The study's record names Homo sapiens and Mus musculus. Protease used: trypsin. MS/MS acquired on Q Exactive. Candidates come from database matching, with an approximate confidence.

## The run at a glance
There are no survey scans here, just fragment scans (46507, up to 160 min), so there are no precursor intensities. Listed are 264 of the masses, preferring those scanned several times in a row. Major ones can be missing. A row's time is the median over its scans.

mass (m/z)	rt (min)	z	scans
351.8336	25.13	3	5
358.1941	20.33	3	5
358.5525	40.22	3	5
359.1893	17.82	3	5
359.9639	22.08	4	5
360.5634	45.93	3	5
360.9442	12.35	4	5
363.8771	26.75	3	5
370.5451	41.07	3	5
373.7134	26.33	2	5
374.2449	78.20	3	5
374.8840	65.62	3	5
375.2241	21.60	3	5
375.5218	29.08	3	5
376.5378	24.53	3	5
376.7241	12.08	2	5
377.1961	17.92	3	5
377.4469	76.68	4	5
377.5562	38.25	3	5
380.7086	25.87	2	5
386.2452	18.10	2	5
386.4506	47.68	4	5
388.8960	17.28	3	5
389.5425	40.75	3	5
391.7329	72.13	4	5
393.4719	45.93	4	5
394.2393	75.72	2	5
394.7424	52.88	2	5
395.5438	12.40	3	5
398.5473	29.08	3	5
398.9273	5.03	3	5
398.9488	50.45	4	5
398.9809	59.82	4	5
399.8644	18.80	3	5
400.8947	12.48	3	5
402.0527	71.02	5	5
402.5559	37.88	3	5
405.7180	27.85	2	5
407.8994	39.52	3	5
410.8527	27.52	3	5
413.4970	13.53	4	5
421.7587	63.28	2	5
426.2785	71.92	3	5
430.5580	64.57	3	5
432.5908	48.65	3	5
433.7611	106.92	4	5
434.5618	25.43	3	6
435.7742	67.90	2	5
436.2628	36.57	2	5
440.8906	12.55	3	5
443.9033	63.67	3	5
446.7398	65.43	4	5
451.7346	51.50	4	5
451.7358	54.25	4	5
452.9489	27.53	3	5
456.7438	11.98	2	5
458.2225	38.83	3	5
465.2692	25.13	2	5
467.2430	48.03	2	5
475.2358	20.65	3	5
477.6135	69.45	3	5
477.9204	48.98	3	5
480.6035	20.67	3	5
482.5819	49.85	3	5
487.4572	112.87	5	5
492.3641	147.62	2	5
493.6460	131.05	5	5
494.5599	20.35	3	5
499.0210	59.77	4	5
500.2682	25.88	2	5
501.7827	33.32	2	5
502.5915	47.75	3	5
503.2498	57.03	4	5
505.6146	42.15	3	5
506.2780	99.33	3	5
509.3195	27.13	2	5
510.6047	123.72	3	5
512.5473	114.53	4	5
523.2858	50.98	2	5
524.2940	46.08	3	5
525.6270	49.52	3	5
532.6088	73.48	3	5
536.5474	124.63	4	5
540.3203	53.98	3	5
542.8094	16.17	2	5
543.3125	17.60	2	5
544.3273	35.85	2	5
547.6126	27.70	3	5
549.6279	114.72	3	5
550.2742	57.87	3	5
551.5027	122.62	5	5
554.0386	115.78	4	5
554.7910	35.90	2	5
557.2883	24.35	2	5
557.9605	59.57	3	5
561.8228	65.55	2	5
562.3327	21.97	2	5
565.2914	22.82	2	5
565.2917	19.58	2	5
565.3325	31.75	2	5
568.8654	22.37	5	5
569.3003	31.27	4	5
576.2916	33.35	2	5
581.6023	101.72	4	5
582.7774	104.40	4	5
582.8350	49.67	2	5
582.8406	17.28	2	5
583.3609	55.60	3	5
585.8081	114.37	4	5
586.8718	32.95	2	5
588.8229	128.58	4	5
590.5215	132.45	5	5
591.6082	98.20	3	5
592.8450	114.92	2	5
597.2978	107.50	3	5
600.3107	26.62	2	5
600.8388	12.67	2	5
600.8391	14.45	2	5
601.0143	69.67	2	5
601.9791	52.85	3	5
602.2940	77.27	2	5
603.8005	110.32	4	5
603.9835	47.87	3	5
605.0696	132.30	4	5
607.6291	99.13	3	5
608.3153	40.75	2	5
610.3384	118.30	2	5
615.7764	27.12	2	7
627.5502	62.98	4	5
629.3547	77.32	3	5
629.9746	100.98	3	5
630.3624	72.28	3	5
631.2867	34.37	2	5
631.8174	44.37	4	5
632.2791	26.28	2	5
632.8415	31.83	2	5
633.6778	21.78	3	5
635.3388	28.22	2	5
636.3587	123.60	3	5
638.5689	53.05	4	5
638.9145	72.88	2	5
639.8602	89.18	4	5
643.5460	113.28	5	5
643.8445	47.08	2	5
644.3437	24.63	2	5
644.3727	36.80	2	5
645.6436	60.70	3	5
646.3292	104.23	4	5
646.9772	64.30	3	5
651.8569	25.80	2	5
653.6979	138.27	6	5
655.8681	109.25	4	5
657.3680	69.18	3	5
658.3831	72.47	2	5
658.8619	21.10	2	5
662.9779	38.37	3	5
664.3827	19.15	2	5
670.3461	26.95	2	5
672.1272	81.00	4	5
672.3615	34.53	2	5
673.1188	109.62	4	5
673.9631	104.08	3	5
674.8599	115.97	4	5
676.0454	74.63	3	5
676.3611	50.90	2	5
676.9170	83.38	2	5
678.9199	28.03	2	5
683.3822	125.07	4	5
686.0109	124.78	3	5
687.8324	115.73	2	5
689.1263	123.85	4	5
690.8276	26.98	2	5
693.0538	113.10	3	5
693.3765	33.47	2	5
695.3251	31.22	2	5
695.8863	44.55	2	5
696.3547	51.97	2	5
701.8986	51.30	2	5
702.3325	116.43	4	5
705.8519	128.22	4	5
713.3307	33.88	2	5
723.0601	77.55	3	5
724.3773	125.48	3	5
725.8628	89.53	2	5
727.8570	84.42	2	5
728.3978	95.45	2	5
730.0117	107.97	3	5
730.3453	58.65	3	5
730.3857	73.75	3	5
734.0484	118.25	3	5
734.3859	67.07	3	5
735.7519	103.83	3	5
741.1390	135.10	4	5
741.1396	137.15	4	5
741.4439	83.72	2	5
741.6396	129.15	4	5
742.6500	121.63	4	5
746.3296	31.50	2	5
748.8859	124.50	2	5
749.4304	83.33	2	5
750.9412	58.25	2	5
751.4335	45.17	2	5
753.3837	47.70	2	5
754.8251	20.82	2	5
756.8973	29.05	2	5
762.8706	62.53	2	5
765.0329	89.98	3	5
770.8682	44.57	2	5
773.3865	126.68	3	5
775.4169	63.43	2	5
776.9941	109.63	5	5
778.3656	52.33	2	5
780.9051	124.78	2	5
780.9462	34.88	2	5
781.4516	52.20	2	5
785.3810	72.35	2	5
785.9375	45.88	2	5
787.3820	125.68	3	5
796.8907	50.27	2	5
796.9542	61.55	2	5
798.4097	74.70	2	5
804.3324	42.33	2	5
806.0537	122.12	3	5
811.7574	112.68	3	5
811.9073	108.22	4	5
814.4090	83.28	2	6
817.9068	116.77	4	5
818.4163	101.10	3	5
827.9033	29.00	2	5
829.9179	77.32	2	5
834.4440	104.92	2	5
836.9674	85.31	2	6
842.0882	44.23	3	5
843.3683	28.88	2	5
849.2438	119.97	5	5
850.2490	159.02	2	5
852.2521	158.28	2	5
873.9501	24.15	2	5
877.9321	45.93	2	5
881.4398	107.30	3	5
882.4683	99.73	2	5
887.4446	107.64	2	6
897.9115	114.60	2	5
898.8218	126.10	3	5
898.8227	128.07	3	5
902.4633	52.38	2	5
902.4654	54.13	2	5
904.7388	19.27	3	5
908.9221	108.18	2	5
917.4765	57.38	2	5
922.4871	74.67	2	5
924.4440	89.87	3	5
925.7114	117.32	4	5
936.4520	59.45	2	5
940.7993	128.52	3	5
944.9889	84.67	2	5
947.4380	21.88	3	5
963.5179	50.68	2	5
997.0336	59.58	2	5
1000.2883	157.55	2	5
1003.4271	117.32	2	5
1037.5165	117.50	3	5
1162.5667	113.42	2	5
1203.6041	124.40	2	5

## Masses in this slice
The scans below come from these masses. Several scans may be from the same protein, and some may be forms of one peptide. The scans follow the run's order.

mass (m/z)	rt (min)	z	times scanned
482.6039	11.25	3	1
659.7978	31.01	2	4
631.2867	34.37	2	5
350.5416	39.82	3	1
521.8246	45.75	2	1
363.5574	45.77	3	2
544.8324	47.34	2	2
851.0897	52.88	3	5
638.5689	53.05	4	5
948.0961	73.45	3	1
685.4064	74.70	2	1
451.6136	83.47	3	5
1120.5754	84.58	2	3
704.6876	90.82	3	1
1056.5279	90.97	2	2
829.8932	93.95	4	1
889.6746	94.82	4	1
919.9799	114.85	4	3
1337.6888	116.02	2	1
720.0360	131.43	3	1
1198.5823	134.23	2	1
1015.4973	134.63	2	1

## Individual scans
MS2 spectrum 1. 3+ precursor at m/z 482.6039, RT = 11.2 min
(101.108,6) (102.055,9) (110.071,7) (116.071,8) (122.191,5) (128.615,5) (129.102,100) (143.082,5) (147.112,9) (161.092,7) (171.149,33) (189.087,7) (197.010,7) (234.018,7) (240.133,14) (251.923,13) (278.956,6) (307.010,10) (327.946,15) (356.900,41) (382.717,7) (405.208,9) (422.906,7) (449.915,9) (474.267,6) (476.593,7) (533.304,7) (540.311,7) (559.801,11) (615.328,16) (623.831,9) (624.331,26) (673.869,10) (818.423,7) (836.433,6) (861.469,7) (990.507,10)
Putative peptide: VVEKEAETERKK
Estimated probability: 98%
Ion assignments:
m/z 101.11: K immonium
m/z 102.06: E immonium
m/z 129.10: y1-18
m/z 147.11: y1
m/z 171.15: a2
m/z 476.59: p-18^3+
m/z 559.80: y9^2+
m/z 615.33: y10-18^2+
m/z 624.33: y10^2+
m/z 673.87: y11^2+
m/z 861.47: y7
m/z 990.51: y8

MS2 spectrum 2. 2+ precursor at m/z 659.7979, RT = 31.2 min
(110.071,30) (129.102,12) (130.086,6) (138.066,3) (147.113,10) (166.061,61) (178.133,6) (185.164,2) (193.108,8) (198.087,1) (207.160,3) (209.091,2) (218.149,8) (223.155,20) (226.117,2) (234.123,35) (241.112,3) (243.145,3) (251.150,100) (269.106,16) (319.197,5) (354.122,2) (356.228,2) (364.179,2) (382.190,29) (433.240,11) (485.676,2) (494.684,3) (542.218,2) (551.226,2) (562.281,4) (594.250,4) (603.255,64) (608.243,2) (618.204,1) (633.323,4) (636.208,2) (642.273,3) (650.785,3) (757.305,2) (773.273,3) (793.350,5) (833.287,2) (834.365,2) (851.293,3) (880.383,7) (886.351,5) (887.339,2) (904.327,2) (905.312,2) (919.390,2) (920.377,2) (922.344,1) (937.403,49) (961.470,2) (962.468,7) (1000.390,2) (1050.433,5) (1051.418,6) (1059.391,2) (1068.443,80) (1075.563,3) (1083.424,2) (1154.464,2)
Putative peptide: IHMGSC(cam)AENTAK
Estimated probability: 99%
Ion assignments:
m/z 110.07: H immonium
m/z 129.10: y1-18
m/z 130.09: y1-17
m/z 147.11: y1
m/z 218.15: y2
m/z 223.16: a2
m/z 241.11: int. HM-28
m/z 251.15: b2
m/z 269.11: int. HM
m/z 319.20: y3
m/z 364.18: b3-18
m/z 382.19: b3
m/z 433.24: y4
m/z 542.22: b10-18^2+
m/z 551.23: b10^2+
m/z 562.28: y5
m/z 594.25: y11-18^2+
m/z 603.26: y11^2+
m/z 633.32: y6
m/z 650.79: p-18^2+
m/z 757.31: b7
m/z 793.35: y7
m/z 880.38: y8
m/z 886.35: b8
m/z 919.39: y9-18
m/z 920.38: y9-17
m/z 937.40: y9
m/z 1000.39: b9
m/z 1050.43: y10-18
m/z 1051.42: y10-17
m/z 1068.44: y10
m/z 1083.42: b10-18
m/z 1154.46: b11-18

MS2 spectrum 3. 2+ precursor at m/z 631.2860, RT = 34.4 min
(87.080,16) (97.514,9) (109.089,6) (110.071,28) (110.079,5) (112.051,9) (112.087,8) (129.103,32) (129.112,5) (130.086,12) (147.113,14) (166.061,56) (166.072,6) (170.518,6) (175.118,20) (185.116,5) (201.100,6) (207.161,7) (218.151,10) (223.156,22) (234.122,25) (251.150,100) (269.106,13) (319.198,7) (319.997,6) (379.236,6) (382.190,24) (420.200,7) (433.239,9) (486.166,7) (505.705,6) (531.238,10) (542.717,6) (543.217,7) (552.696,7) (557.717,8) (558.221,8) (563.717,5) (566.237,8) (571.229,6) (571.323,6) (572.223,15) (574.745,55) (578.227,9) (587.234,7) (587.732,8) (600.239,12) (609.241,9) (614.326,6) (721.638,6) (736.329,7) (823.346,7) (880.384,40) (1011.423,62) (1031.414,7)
Compared with scan 2, the neutral mass is about 57.02 Da lighter. The peaks in common include that scan's b2, b3, y1, y2, y3 and y4. Shifted by that mass, divided by the ion's charge: scan 2's y7 to 736.33, y9 to 880.38, y10 to 1011.42, y11^2+ to 574.75.
Putative peptide: IHMGSCAENTAK
Estimated probability: 99%
Ion assignments:
m/z 110.07: H immonium
m/z 129.10: y1-18
m/z 130.09: y1-17
m/z 147.11: y1
m/z 218.15: y2
m/z 223.16: a2
m/z 251.15: b2
m/z 269.11: int. HM
m/z 319.20: y3
m/z 382.19: b3
m/z 433.24: y4
m/z 566.24: y11-17^2+
m/z 574.75: y11^2+
m/z 736.33: y7
m/z 880.38: y9
m/z 1011.42: y10

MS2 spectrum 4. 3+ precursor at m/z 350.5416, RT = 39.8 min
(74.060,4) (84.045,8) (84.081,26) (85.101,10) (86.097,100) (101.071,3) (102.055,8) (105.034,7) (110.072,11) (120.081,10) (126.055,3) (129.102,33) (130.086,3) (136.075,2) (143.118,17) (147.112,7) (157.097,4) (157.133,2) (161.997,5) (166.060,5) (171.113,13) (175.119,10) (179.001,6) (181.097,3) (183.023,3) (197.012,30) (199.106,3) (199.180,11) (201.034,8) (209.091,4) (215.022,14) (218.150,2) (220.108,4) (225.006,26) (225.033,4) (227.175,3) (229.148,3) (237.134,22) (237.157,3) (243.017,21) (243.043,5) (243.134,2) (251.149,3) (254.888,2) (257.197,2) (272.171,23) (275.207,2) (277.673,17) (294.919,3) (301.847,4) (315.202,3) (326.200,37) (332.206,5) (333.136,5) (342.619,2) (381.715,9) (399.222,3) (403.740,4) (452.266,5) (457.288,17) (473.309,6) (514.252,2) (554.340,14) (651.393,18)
Putative peptide: VGLEPPPGKR
Estimated probability: 99%
Ion assignments:
m/z 84.05: E-18 immonium
m/z 84.08: K-17 immonium
m/z 86.10: L/I immonium
m/z 102.06: E immonium
m/z 129.10: a2
m/z 143.12: int. GL-28
m/z 157.10: b2
m/z 171.11: int. GL
m/z 175.12: y1
m/z 229.15: y4^2+
m/z 243.13: int. LE
m/z 277.67: y5^2+
m/z 326.20: y6^2+
m/z 381.72: y7-18^2+
m/z 399.22: b4
m/z 457.29: y4
m/z 554.34: y5
m/z 651.39: y6

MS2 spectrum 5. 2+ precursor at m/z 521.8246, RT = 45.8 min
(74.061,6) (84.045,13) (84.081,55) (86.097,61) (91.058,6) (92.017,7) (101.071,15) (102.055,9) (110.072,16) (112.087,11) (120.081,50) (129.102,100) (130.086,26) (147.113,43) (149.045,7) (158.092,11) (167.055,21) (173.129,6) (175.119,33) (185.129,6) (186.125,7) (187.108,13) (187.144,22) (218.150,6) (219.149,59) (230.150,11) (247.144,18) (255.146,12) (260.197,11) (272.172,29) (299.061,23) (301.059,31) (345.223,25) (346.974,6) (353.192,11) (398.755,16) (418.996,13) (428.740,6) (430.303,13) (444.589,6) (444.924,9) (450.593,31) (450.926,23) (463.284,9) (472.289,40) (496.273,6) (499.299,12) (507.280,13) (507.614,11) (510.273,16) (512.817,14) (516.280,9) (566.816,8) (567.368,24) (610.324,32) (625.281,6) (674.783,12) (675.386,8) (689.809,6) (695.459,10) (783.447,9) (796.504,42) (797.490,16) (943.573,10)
Putative peptide: VFTKHGLLK
Estimated probability: 99%
Ion assignments:
m/z 74.06: T immonium
m/z 84.08: K-17 immonium
m/z 86.10: L/I immonium
m/z 110.07: H immonium
m/z 120.08: F immonium
m/z 129.10: y1-18
m/z 130.09: y1-17
m/z 147.11: y1
m/z 219.15: a2
m/z 247.14: b2
m/z 260.20: y2
m/z 398.76: y7^2+
m/z 430.30: y4
m/z 463.28: y8-18^2+
m/z 472.29: y8^2+
m/z 512.82: p-18^2+
m/z 567.37: y5
m/z 695.46: y6
m/z 783.45: b7
m/z 796.50: y7
m/z 943.57: y8

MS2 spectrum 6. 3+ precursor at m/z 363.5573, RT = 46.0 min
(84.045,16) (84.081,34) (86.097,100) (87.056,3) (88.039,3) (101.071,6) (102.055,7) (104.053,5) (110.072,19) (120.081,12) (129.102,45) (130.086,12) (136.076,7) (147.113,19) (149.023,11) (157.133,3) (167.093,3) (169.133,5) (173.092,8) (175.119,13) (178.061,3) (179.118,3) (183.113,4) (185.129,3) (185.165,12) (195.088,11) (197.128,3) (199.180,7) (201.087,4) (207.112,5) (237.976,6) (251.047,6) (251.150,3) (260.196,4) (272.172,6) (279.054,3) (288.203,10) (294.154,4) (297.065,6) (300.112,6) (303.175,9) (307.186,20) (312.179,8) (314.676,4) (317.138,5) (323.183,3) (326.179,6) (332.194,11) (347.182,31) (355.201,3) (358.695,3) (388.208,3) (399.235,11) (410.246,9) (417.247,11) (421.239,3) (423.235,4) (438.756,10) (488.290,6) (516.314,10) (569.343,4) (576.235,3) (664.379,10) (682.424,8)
Putative peptide: IVGHLTHALK
Estimated probability: 99%
Ion assignments:
m/z 84.08: K-17 immonium
m/z 86.10: L/I immonium
m/z 110.07: H immonium
m/z 129.10: y1-18
m/z 130.09: y1-17
m/z 147.11: y1
m/z 185.17: a2
m/z 260.20: y2
m/z 294.15: int. VGH
m/z 410.25: y7^2+
m/z 423.24: int. LTHA
m/z 438.76: y8^2+
m/z 488.29: y9^2+
m/z 569.34: y5
m/z 682.42: y6

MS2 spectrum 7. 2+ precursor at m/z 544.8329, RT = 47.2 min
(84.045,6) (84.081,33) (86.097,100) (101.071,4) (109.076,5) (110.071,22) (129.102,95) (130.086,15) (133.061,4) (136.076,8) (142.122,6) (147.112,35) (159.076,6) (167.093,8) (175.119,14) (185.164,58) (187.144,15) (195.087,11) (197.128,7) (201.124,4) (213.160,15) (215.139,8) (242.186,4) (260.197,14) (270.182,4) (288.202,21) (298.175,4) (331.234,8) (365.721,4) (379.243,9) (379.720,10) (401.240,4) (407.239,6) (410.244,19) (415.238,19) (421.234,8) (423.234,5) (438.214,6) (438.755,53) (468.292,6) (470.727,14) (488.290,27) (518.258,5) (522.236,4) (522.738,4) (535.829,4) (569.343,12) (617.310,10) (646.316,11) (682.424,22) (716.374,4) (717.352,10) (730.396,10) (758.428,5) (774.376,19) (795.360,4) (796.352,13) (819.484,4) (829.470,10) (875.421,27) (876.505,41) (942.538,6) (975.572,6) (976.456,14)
Same neutral mass as scan 6, in a different charge state. The peaks in common include scan 6's y1, y2, y5, y6, y7^2+, y8^2+ and y9^2+.
Putative peptide: IVGHLTHALK
Estimated probability: 99%
Ion assignments:
m/z 84.08: K-17 immonium
m/z 86.10: L/I immonium
m/z 110.07: H immonium
m/z 129.10: y1-18
m/z 130.09: y1-17
m/z 147.11: y1
m/z 167.09: int. GH-28
m/z 185.16: a2
m/z 195.09: int. GH
m/z 213.16: b2
m/z 242.19: a3
m/z 260.20: y2
m/z 270.18: b3
m/z 331.23: y3
m/z 379.24: a4
m/z 379.72: b7^2+
m/z 401.24: y7-18^2+
m/z 407.24: b4
m/z 410.24: y7^2+
m/z 415.24: b8^2+
m/z 423.23: int. LTHA
m/z 438.76: y8^2+
m/z 468.29: y4
m/z 488.29: y9^2+
m/z 535.83: p-18^2+
m/z 569.34: y5
m/z 682.42: y6
m/z 758.43: b7
m/z 819.48: y7
m/z 829.47: b8
m/z 876.51: y8
m/z 975.57: y9
Looks chimeric with: ITTGAQDDLR/2 at m/z 545.28, with y1 175.12, b2 215.14, y2 288.20, y4 518.26, y5 646.32, y6 717.35, y7 774.38, y8 875.42

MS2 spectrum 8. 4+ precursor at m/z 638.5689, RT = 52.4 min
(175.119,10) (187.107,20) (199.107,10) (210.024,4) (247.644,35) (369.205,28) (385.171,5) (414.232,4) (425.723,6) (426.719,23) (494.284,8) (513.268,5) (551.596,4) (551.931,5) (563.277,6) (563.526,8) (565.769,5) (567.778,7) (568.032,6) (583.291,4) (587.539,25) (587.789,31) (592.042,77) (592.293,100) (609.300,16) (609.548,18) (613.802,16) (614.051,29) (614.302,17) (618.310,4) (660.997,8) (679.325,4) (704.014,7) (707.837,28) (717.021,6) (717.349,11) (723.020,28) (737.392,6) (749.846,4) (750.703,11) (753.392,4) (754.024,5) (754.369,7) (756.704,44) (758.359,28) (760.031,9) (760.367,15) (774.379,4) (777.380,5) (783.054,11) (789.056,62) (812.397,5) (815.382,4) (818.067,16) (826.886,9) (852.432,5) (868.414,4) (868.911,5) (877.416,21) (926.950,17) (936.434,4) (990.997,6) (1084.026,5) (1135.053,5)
Putative peptide: VSPTGEKVTHTGQVYDDKDYRR
Estimated probability: 99%
Ion assignments:
m/z 175.12: y1
m/z 187.11: b2
m/z 199.11: int. PT
m/z 247.64: y3^2+
m/z 369.21: y5^2+
m/z 385.17: int. PTGE
m/z 414.23: int. GEKV
m/z 426.72: y6^2+
m/z 494.28: y3
m/z 513.27: int. PTGEK
m/z 551.60: y13^3+
m/z 551.93: y13^3+ 13C
m/z 565.77: y8^2+
m/z 567.78: y19^4+
m/z 568.03: y19^4+ 13C
m/z 592.04: y20^4+
m/z 592.29: y20^4+ 13C
m/z 613.80: y21^4+
m/z 614.05: y21^4+ 13C
m/z 614.30: y21^4+ 13C2
m/z 661.00: y16^3+
m/z 679.33: y10^2+
m/z 704.01: y17^3+
m/z 707.84: y11^2+
m/z 723.02: y18^3+
m/z 749.85: y12-17^2+
m/z 756.70: y19^3+
m/z 758.36: y12^2+
m/z 789.06: y20^3+
m/z 818.07: y21^3+
m/z 826.89: y13^2+
m/z 852.43: y6
m/z 868.41: y14-18^2+
m/z 868.91: y14-17^2+
m/z 877.42: y14^2+
m/z 926.95: y15^2+
m/z 991.00: y16^2+
m/z 1084.03: y18^2+

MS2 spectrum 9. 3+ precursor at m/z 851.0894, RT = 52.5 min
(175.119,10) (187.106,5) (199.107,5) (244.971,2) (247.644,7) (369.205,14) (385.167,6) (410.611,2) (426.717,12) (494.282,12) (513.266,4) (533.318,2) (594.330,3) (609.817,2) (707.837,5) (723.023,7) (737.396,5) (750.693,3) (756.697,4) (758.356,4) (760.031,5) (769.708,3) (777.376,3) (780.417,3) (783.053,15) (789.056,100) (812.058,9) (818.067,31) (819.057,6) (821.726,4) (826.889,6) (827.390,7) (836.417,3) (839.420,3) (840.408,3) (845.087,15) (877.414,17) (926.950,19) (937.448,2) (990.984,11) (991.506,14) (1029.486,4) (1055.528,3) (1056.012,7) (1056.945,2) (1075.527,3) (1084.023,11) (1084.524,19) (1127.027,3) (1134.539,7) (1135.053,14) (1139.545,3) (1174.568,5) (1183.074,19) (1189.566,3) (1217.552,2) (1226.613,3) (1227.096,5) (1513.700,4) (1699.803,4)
Same neutral mass as scan 8, at another charge and at about the same time. Shared peaks include that scan's y13^2+, y14^2+, y15^2+, y16^2+, y18^2+, y19^3+, y20^3+ and y21^3+.
Putative peptide: VSPTGEKVTHTGQVYDDKDYRR
Estimated probability: 99%
Ion assignments:
m/z 175.12: y1
m/z 187.11: b2
m/z 247.64: y3^2+
m/z 369.21: y5^2+
m/z 385.17: int. PTGE
m/z 426.72: y6^2+
m/z 494.28: y3
m/z 513.27: int. PTGEK
m/z 707.84: y11^2+
m/z 737.40: y5
m/z 756.70: y19^3+
m/z 758.36: y12^2+
m/z 780.42: b8-18
m/z 789.06: y20^3+
m/z 818.07: y21^3+
m/z 826.89: y13^2+
m/z 827.39: y13^2+ 13C
m/z 845.09: p-18^3+
m/z 877.41: y14^2+
m/z 926.95: y15^2+
m/z 990.98: y16^2+
m/z 1029.49: b19^2+
m/z 1055.53: y17^2+
m/z 1075.53: y18-17^2+
m/z 1084.02: y18^2+
m/z 1084.52: y18^2+ 13C
m/z 1134.54: y19^2+
m/z 1174.57: y20-17^2+
m/z 1183.07: y20^2+
m/z 1699.80: b16

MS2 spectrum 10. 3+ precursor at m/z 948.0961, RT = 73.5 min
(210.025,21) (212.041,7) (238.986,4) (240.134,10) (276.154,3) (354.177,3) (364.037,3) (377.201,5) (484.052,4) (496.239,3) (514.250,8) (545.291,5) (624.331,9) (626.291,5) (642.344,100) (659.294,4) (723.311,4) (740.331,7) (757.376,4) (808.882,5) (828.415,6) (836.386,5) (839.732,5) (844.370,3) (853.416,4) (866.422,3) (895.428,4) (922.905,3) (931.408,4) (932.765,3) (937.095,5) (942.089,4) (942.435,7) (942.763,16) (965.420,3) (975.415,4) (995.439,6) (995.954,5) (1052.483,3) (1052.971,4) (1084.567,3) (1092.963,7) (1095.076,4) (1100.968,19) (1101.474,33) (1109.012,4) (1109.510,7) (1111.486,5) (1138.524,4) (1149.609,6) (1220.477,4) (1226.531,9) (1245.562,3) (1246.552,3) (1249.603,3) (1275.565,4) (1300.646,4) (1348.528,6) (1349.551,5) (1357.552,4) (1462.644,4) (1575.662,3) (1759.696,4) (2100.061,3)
Putative peptide: (pyro)-QKNSGQNLEEDMGQSEQKADPPATEK
Estimated probability: 99%
Ion assignments:
m/z 240.13: b2
m/z 276.15: y2
m/z 354.18: b3
m/z 377.20: y3
m/z 496.24: int. PPATE
m/z 545.29: y5
m/z 624.33: y6-18
m/z 626.29: b6
m/z 642.34: y6
m/z 723.31: b7-17
m/z 740.33: b7
m/z 757.38: y7
m/z 808.88: y15^2+
m/z 828.42: y8
m/z 836.39: b8-17
m/z 853.42: b8
m/z 942.09: p-18^3+
m/z 942.44: p-17^3+
m/z 942.76: p-17^3+ 13C
m/z 965.42: b9-17
m/z 995.44: y18^2+
m/z 1084.57: y10
m/z 1100.97: b20^2+
m/z 1101.47: b20^2+ 13C
m/z 1109.01: y20^2+
m/z 1109.51: y20^2+ 13C
m/z 1111.49: b10
m/z 1226.53: b11
m/z 1275.57: b24-17^2+
m/z 1300.65: y12
m/z 1357.55: b12

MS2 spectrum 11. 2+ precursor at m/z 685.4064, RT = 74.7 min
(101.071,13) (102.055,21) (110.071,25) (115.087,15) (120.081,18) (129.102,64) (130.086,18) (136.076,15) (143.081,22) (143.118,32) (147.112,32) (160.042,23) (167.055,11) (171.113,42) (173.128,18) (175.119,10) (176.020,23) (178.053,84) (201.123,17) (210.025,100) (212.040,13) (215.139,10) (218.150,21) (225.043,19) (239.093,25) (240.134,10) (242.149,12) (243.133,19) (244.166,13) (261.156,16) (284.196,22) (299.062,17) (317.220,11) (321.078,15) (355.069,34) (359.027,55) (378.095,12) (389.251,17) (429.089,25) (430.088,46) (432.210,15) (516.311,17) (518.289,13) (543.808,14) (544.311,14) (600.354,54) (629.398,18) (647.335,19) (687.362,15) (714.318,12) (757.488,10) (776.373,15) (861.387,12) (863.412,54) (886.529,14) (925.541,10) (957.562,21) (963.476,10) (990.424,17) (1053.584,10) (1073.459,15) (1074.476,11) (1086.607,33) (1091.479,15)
Putative peptide: AVIEAEKIAQVAK
Estimated probability: 99%
Ion assignments:
m/z 101.07: Q immonium
m/z 102.06: E immonium
m/z 129.10: y1-18
m/z 130.09: y1-17
m/z 143.12: a2
m/z 147.11: y1
m/z 171.11: b2
m/z 201.12: y2-17
m/z 218.15: y2
m/z 284.20: b3
m/z 317.22: y3
m/z 516.31: y5
m/z 518.29: b10-18^2+
m/z 543.81: y10^2+
m/z 544.31: y10^2+ 13C
m/z 600.35: y11^2+
m/z 629.40: y6
m/z 757.49: y7
m/z 886.53: y8
m/z 925.54: b9
m/z 957.56: y9
m/z 1053.58: b10
m/z 1086.61: y10

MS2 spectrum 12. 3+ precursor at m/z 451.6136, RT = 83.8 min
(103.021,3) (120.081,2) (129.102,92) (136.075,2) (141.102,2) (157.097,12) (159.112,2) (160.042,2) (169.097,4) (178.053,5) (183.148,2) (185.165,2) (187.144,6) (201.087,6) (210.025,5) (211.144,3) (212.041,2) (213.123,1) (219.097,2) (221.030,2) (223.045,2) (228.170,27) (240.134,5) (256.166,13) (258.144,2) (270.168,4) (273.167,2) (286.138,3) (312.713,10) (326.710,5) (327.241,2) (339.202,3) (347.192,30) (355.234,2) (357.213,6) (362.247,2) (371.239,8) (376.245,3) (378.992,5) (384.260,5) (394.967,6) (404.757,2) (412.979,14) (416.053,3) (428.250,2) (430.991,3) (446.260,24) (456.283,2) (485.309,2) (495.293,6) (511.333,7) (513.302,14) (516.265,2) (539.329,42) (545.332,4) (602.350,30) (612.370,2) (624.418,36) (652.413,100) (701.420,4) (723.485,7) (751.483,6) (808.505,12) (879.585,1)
Putative peptide: TLRPALVGVVKEA
Estimated probability: 99%
Ion assignments:
m/z 129.10: int. VG-28
m/z 141.10: int. PA-28
m/z 157.10: int. VG
m/z 169.10: int. PA
m/z 187.14: a2
m/z 201.09: y2-18
m/z 219.10: y2
m/z 228.17: int. VK
m/z 240.13: int. KE-18
m/z 256.17: int. VGV
m/z 258.14: int. KE
m/z 270.17: b5^2+
m/z 273.17: y5^2+
m/z 326.71: b6^2+
m/z 327.24: int. VVK
m/z 339.20: int. VKE-18
m/z 347.19: y3
m/z 355.23: int. VGVV
m/z 357.21: int. VKE
m/z 371.24: b3
m/z 376.25: b7^2+
m/z 384.26: int. GVVK
m/z 404.76: b8^2+
m/z 428.25: y4-18
m/z 446.26: y4
m/z 456.28: int. VVKE
m/z 511.33: a5
m/z 539.33: b5
m/z 545.33: y5
m/z 602.35: y6
m/z 624.42: a6
m/z 652.41: b6
m/z 701.42: y7
m/z 723.49: a7
m/z 751.48: b7
m/z 808.51: b8

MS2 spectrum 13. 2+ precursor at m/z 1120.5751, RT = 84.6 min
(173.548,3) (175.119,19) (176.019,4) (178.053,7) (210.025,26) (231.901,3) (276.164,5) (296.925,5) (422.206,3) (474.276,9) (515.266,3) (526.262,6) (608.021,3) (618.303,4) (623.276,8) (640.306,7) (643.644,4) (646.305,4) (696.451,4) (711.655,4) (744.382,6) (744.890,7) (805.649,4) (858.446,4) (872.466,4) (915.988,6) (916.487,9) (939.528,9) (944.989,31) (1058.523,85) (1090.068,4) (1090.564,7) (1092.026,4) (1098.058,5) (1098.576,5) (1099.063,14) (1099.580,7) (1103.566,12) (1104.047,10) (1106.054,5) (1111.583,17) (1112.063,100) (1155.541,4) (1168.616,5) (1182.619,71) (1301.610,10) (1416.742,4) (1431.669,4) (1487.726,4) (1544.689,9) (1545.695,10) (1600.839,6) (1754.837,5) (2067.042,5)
Putative peptide: KLNIARNEQDAYAINSYTR
Estimated probability: 99%
Ion assignments:
m/z 175.12: y1
m/z 276.16: y2
m/z 422.21: y3-17
m/z 526.26: y4
m/z 623.28: y5-17
m/z 640.31: y5
m/z 696.45: b6
m/z 744.38: b13^2+
m/z 744.89: b13^2+ 13C
m/z 939.53: b8
m/z 1058.52: y9
m/z 1112.06: p-17^2+
m/z 1155.54: y10-18
m/z 1182.62: b10
m/z 1301.61: y11
m/z 1544.69: y13
m/z 1545.70: y13 13C
m/z 1600.84: b14

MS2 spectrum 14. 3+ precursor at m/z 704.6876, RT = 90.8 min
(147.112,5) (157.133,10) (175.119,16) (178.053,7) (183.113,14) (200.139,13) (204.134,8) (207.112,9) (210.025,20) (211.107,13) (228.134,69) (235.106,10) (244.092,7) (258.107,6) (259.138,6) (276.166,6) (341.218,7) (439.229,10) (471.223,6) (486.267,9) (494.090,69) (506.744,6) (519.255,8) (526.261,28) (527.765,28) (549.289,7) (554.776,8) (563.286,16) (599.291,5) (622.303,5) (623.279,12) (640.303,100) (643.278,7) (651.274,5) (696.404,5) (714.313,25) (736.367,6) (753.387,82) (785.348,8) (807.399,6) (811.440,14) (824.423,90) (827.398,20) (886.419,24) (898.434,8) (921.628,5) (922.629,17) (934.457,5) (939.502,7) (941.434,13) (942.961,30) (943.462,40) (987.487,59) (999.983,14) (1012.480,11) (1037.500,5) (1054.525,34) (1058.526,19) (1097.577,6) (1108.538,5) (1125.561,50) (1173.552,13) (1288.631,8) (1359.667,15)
Compared with scan 13, the neutral mass is about 128.09 Da lighter. Shared peaks include that scan's y1, y2, y4, y5 and y9. Moved by the same mass: scan 13's b8 to 811.44 (b7 here), b10 to 1054.53 (b9 here).
Putative peptide: LNIARNEQDAYAINSYTR
Estimated probability: 99%
Ion assignments:
m/z 175.12: y1
m/z 200.14: a2
m/z 207.11: int. AY-28
m/z 211.11: b2-17
m/z 228.13: b2
m/z 235.11: int. AY
m/z 244.09: int. NE
m/z 258.11: int. EQ
m/z 259.14: y2-17
m/z 276.17: y2
m/z 341.22: b3
m/z 439.23: y3
m/z 519.26: b9-17^2+
m/z 526.26: y4
m/z 527.77: b9^2+
m/z 554.78: b10-17^2+
m/z 563.29: b10^2+
m/z 623.28: y5-17
m/z 640.30: y5
m/z 736.37: y6-17
m/z 753.39: y6
m/z 807.40: y7-17
m/z 811.44: b7
m/z 824.42: y7
m/z 886.42: y15^2+
m/z 934.46: y16-17^2+
m/z 939.50: b8
m/z 942.96: y16^2+
m/z 943.46: y16^2+ 13C
m/z 987.49: y8
m/z 999.98: y17^2+
m/z 1037.50: b9-17
m/z 1054.53: b9
m/z 1058.53: y9
m/z 1108.54: b10-17
m/z 1125.56: b10
m/z 1173.55: y10
m/z 1288.63: b11
m/z 1359.67: b12

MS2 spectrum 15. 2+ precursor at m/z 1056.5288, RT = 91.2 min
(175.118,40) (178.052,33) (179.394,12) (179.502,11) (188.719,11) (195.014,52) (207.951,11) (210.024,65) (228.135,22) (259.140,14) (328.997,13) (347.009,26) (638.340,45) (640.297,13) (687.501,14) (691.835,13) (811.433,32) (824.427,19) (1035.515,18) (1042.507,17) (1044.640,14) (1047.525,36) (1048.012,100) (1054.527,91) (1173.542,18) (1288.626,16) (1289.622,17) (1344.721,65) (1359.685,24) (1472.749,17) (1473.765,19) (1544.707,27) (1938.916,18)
Same neutral mass as scan 14, in a different charge state and at about the same time. Shared peaks include scan 14's b7, b9, b11, b12, y1, y5, y7 and y10.
Putative peptide: LNIARNEQDAYAINSYTR
Estimated probability: 99%
Ion assignments:
m/z 175.12: y1
m/z 228.14: b2
m/z 259.14: y2-17
m/z 640.30: y5
m/z 811.43: b7
m/z 824.43: y7
m/z 1047.53: p-18^2+
m/z 1048.01: p-17^2+
m/z 1054.53: b9
m/z 1173.54: y10
m/z 1288.63: b11
m/z 1289.62: b11 13C
m/z 1359.69: b12
m/z 1472.75: b13
m/z 1473.77: b13 13C
m/z 1544.71: y13

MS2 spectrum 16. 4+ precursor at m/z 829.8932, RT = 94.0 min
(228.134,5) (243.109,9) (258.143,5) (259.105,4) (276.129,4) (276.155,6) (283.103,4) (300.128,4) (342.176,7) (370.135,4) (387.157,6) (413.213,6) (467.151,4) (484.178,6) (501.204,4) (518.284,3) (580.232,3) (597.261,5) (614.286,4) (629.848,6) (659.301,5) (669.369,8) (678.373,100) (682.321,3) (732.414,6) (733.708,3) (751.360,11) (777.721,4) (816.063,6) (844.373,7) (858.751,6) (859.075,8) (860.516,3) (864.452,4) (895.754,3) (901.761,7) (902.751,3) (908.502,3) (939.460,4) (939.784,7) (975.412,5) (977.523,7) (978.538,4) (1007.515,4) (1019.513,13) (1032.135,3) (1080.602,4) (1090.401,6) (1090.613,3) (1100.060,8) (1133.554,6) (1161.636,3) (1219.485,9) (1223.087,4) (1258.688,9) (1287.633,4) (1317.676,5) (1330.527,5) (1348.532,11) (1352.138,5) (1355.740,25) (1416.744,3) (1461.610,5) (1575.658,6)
Putative peptide: NSGQNLEEDMGQSEQKADPPATEKTLLEEK
Estimated probability: 99%
Ion assignments:
m/z 228.13: int. NL
m/z 243.11: int. QN
m/z 258.14: y2-18
m/z 259.11: b3
m/z 276.16: y2
m/z 300.13: int. GQN
m/z 370.14: b4-17
m/z 387.16: b4
m/z 413.21: int. GQNL
m/z 484.18: b5-17
m/z 501.20: b5
m/z 518.28: y4
m/z 597.26: b6-17
m/z 614.29: b6
m/z 629.85: y11^2+
m/z 669.37: y12-18^2+
m/z 678.37: y12^2+
m/z 732.41: y6
m/z 733.71: y20^3+
m/z 858.75: y23^3+
m/z 860.52: y7
m/z 901.76: y24^3+
m/z 939.46: y25^3+
m/z 1007.52: y18^2+
m/z 1100.06: y20^2+
m/z 1161.64: y10
m/z 1223.09: y22^2+
m/z 1258.69: y11
m/z 1352.14: y24^2+
m/z 1355.74: y12

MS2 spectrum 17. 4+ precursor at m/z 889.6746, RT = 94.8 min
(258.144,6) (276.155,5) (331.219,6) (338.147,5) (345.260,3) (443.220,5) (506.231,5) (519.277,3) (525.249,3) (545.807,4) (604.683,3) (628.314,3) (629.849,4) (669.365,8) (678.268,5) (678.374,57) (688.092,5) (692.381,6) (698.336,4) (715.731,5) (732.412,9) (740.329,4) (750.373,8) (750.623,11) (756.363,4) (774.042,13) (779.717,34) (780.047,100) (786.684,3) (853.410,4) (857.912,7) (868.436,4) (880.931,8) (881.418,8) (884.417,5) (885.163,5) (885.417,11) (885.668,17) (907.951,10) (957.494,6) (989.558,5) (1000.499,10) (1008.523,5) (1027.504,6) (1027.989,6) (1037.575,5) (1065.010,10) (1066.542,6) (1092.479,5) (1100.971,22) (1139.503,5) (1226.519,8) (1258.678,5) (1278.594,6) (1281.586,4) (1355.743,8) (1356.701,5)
Compared with scan 10, the neutral mass is about 713.40 Da heavier. Shared peaks include that scan's b7, b8, b11, b20^2+ and y2. Moved by the same mass: scan 10's y5 to 1258.68 (y11 here), y6 to 1355.74 (y12 here).
Putative peptide: (pyro)-QKNSGQNLEEDMGQSEQKADPPATEKTLLEEK
Estimated probability: 90%
Ion assignments:
m/z 258.14: y2-18
m/z 276.16: y2
m/z 545.81: y9^2+
m/z 629.85: y11^2+
m/z 669.37: y12-18^2+
m/z 678.37: y12^2+
m/z 732.41: y6
m/z 740.33: b7
m/z 853.41: b8
m/z 885.16: p-18^4+
m/z 885.42: p-17^4+
m/z 885.67: p-17^4+ 13C
m/z 989.56: y8
m/z 1100.97: b20^2+
m/z 1226.52: b11
m/z 1258.68: y11
m/z 1278.59: y23-18^2+
m/z 1355.74: y12

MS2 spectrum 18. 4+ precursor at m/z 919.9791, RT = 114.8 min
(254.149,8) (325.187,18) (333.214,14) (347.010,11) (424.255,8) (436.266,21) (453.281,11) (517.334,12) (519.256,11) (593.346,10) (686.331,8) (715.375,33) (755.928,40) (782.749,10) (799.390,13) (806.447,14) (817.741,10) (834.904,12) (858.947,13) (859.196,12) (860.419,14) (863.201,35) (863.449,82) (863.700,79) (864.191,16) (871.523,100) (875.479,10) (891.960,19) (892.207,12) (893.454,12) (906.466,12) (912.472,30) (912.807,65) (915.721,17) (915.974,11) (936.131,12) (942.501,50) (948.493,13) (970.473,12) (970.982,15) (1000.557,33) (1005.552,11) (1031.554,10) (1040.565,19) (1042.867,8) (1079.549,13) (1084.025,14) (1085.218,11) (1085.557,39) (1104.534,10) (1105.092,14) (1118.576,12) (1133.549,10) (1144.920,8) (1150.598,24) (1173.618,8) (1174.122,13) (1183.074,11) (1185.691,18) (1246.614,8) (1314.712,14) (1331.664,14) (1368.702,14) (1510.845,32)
Putative peptide: LNPVGAKFDPYEHEALFHTPVEGKEPGTVALVSK
Estimated probability: 90%
Ion assignments:
m/z 254.15: int. PVG
m/z 325.19: b3
m/z 333.21: y3
m/z 424.26: b4
m/z 436.27: y9^2+
m/z 453.28: int. PVGAK
m/z 517.33: y5
m/z 593.35: y12^2+
m/z 755.93: y15^2+
m/z 782.75: y22^3+
m/z 799.39: b14^2+
m/z 806.45: y16^2+
m/z 834.90: b15^2+
m/z 863.20: y32^4+
m/z 863.45: y32^4+ 13C
m/z 863.70: y32^4+ 13C2
m/z 871.52: y9
m/z 912.47: y25^3+
m/z 912.81: y25^3+ 13C
m/z 915.72: p-17^4+
m/z 915.97: p-17^4+ 13C
m/z 936.13: b25^3+
m/z 942.50: b9
m/z 1000.56: y10
m/z 1031.55: y20-18^2+
m/z 1040.57: y20^2+
m/z 1084.03: b19^2+
m/z 1085.22: y30^3+
m/z 1085.56: y30^3+ 13C
m/z 1105.09: y21^2+
m/z 1150.60: y32^3+
m/z 1173.62: y22^2+
m/z 1174.12: y22^2+ 13C
m/z 1185.69: y12
m/z 1246.61: b22^2+
m/z 1314.71: y13
m/z 1331.66: b12
m/z 1510.85: y15

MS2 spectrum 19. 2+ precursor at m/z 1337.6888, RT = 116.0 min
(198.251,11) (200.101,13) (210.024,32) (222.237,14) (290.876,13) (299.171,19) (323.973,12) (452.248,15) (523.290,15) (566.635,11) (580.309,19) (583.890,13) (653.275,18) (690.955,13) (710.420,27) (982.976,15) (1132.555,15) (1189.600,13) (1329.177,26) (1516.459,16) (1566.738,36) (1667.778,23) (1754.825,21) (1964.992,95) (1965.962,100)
Putative peptide: QAVLGAGLPISTPC(cam)TTINKVC(cam)ASGMK
Estimated probability: 90%
Ion assignments:
m/z 200.10: b2
m/z 299.17: b3
m/z 452.25: b5-17
m/z 523.29: b6-17
m/z 580.31: b7-17
m/z 653.28: y6
m/z 710.42: b8
m/z 982.98: y18^2+
m/z 1329.18: p-17^2+
m/z 1566.74: y14
m/z 1667.78: y15
m/z 1754.83: y16
m/z 1964.99: y18

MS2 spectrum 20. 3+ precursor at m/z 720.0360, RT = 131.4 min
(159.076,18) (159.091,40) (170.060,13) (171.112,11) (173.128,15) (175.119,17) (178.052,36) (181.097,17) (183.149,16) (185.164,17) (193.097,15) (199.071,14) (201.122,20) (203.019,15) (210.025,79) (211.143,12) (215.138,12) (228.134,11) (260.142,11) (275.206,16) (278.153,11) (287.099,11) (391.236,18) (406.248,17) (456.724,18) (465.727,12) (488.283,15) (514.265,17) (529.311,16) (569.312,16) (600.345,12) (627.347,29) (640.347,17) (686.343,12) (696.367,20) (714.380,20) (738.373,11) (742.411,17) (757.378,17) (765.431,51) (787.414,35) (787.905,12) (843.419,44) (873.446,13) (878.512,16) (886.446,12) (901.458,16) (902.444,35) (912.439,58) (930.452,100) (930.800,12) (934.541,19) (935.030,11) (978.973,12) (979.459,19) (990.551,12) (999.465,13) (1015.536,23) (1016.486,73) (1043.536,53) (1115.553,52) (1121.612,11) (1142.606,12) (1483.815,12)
Putative peptide: RLEDLSESIVNDFAYMKK
Estimated probability: 99%
Ion assignments:
m/z 173.13: int. LS-28
m/z 201.12: int. LS
m/z 260.14: int. MK
m/z 275.21: y2
m/z 406.25: y3
m/z 456.72: b8-18^2+
m/z 465.73: b8^2+
m/z 514.27: b4
m/z 569.31: y4
m/z 627.35: b5
m/z 640.35: y5
m/z 686.34: b12^2+
m/z 696.37: b6-18
m/z 714.38: b6
m/z 757.38: y13-18^2+
m/z 787.41: y6
m/z 843.42: b7
m/z 902.44: y7
m/z 912.44: b8-18
m/z 930.45: b8
m/z 999.47: y8-17
m/z 1015.54: a9
m/z 1016.49: y8
m/z 1043.54: b9
m/z 1115.55: y9
m/z 1142.61: b10

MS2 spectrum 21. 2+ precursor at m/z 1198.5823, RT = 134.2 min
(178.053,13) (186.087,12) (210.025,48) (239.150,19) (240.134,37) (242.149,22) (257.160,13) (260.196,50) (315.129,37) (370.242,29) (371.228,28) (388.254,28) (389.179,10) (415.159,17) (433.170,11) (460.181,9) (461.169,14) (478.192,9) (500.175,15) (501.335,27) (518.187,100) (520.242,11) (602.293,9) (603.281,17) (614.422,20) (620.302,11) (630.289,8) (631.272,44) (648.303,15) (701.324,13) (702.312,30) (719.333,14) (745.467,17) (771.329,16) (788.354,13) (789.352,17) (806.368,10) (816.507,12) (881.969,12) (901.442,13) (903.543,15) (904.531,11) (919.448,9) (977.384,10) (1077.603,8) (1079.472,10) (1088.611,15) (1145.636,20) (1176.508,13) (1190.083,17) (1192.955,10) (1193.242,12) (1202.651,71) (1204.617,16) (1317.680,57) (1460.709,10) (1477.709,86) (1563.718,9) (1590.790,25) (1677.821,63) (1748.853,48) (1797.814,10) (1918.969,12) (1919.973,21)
Putative peptide: QGEYGLASIC(cam)N(deam)GGGGASAMLIQKL
Estimated probability: 99%
Ion assignments:
m/z 186.09: b2
m/z 242.15: int. IQ
m/z 257.16: int. QK
m/z 260.20: y2
m/z 315.13: b3
m/z 370.24: y3-18
m/z 371.23: y3-17
m/z 388.25: y3
m/z 460.18: b4-18
m/z 461.17: b4-17
m/z 478.19: b4
m/z 501.34: y4
m/z 518.19: b5-17
m/z 614.42: y5
m/z 620.30: a6
m/z 630.29: b6-18
m/z 631.27: b6-17
m/z 648.30: b6
m/z 701.32: b7-18
m/z 702.31: b7-17
m/z 719.33: b7
m/z 745.47: y6
m/z 788.35: b8-18
m/z 806.37: b8
m/z 816.51: y7
m/z 901.44: b9-18
m/z 903.54: y8
m/z 919.45: b9
m/z 1079.47: b10
m/z 1088.61: y11
m/z 1145.64: y12
m/z 1176.51: b11-18
m/z 1190.08: p-17^2+
m/z 1202.65: y13
m/z 1317.68: y14
m/z 1477.71: y15
m/z 1590.79: y16
m/z 1677.82: y17
m/z 1748.85: y18
m/z 1918.97: y20
m/z 1919.97: y20 13C

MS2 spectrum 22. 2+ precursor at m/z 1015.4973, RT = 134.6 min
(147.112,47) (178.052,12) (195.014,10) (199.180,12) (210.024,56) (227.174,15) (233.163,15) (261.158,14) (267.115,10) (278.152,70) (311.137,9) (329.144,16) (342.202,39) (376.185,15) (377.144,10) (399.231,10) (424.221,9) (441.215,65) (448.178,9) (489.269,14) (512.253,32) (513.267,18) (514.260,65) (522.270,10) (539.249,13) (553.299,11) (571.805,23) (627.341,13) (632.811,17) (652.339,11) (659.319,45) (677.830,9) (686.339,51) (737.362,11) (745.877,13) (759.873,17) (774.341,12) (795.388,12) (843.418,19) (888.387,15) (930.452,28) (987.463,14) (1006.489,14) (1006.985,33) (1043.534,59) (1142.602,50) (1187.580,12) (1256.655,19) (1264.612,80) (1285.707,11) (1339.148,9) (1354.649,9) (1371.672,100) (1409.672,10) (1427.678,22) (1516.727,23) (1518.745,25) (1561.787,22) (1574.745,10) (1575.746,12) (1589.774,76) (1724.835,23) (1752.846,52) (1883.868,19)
Against scan 20, this peptide measures about 128.11 Da lighter. Recurring here: that scan's b4, b5, b7, b8, b9, b10 and b12^2+. Shifted by that mass: that scan's y4 to 441.22 (y3 here), y5 to 512.25 (y4 here), y6 to 659.32 (y5 here), y7 to 774.34 (y6 here), y8 to 888.39 (y7 here).
Putative peptide: RLEDLSESIVNDFAYMK
Estimated probability: 99%
Ion assignments:
m/z 147.11: y1
m/z 278.15: y2
m/z 329.14: int. VND
m/z 377.14: int. NDF
m/z 399.23: b3
m/z 441.22: y3
m/z 448.18: int. NDFA
m/z 512.25: y4
m/z 513.27: b9-18^2+
m/z 514.26: b4
m/z 522.27: b9^2+
m/z 571.81: b10^2+
m/z 627.34: b5
m/z 659.32: y5
m/z 677.83: b12-17^2+
m/z 686.34: b12^2+
m/z 759.87: b13^2+
m/z 774.34: y6
m/z 795.39: b14^2+
m/z 843.42: b7
m/z 888.39: y7
m/z 930.45: b8
m/z 987.46: y8
m/z 1006.49: p-18^2+
m/z 1006.99: p-17^2+
m/z 1043.53: b9
m/z 1142.60: b10
m/z 1187.58: y10
m/z 1256.66: b11
m/z 1354.65: b12-17
m/z 1371.67: b12
m/z 1516.73: y13
m/z 1518.75: b13
m/z 1561.79: a14
m/z 1589.77: b14
m/z 1724.84: a15
m/z 1752.85: b15
m/z 1883.87: b16

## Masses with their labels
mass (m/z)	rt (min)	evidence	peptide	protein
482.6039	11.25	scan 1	VVEKEAETERKK	ERLIN1 (or a close relative)
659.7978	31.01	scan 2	IHMGSC(cam)AENTAK	ACAT1
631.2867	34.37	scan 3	IHMGSCAENTAK	ACAT1
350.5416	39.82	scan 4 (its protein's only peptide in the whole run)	VGLEPPPGKR	NTPCR (rests on one peptide)
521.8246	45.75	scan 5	VFTKHGLLK	GRPEL1
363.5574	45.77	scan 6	IVGHLTHALK	ACAT1
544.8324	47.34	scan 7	IVGHLTHALK	ACAT1
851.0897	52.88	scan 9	VSPTGEKVTHTGQVYDDKDYRR	NDUFS6
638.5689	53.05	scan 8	VSPTGEKVTHTGQVYDDKDYRR	NDUFS6
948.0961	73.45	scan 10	(pyro)-QKNSGQNLEEDMGQSEQKADPPATEK	GRPEL1
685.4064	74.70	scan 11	AVIEAEKIAQVAK	ERLIN1
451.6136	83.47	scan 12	TLRPALVGVVKEA	GRPEL1
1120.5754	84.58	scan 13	KLNIARNEQDAYAINSYTR	ACAT1
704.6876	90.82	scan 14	LNIARNEQDAYAINSYTR	ACAT1
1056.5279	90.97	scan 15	LNIARNEQDAYAINSYTR	ACAT1
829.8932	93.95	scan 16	NSGQNLEEDMGQSEQKADPPATEKTLLEEK	GRPEL1
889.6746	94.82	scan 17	(pyro)-QKNSGQNLEEDMGQSEQKADPPATEKTLLEEK	GRPEL1
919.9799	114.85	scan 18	LNPVGAKFDPYEHEALFHTPVEGKEPGTVALVSK	GRPEL1
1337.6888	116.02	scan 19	QAVLGAGLPISTPC(cam)TTINKVC(cam)ASGMK	ACAT1
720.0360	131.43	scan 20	RLEDLSESIVNDFAYMKK	TMED10
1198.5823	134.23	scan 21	QGEYGLASIC(cam)N(deam)GGGGASAMLIQKL	ACAT1
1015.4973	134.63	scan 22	RLEDLSESIVNDFAYMK	TMED10

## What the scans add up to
- Scans 1 and 11: 2 peptides of Erlin-1 (ERLIN1, O75477). These scans cover residues 204-228 of its 348 residues. 1 of the peptides could also come from a close relative.
- Scans 2, 3, 6, 7, 13, 14, 15, 19 and 21: 6 peptides of Acetyl-CoA acetyltransferase, mitochondrial (ACAT1, P24752). These scans cover residues 106-131, 191-221 and 394-427 of its 427 residues.
- Scans 5, 10, 12, 16, 17 and 18: 6 peptides of GrpE protein homolog 1, mitochondrial (GRPEL1, Q9HAV7). These scans cover residues 33-64, 154-196 and 205-217 of its 217 residues.
- Scans 20 and 22: 2 peptides of Transmembrane emp24 domain-containing protein 10 (TMED10, P49755). These scans cover residues 153-170 of its 219 residues.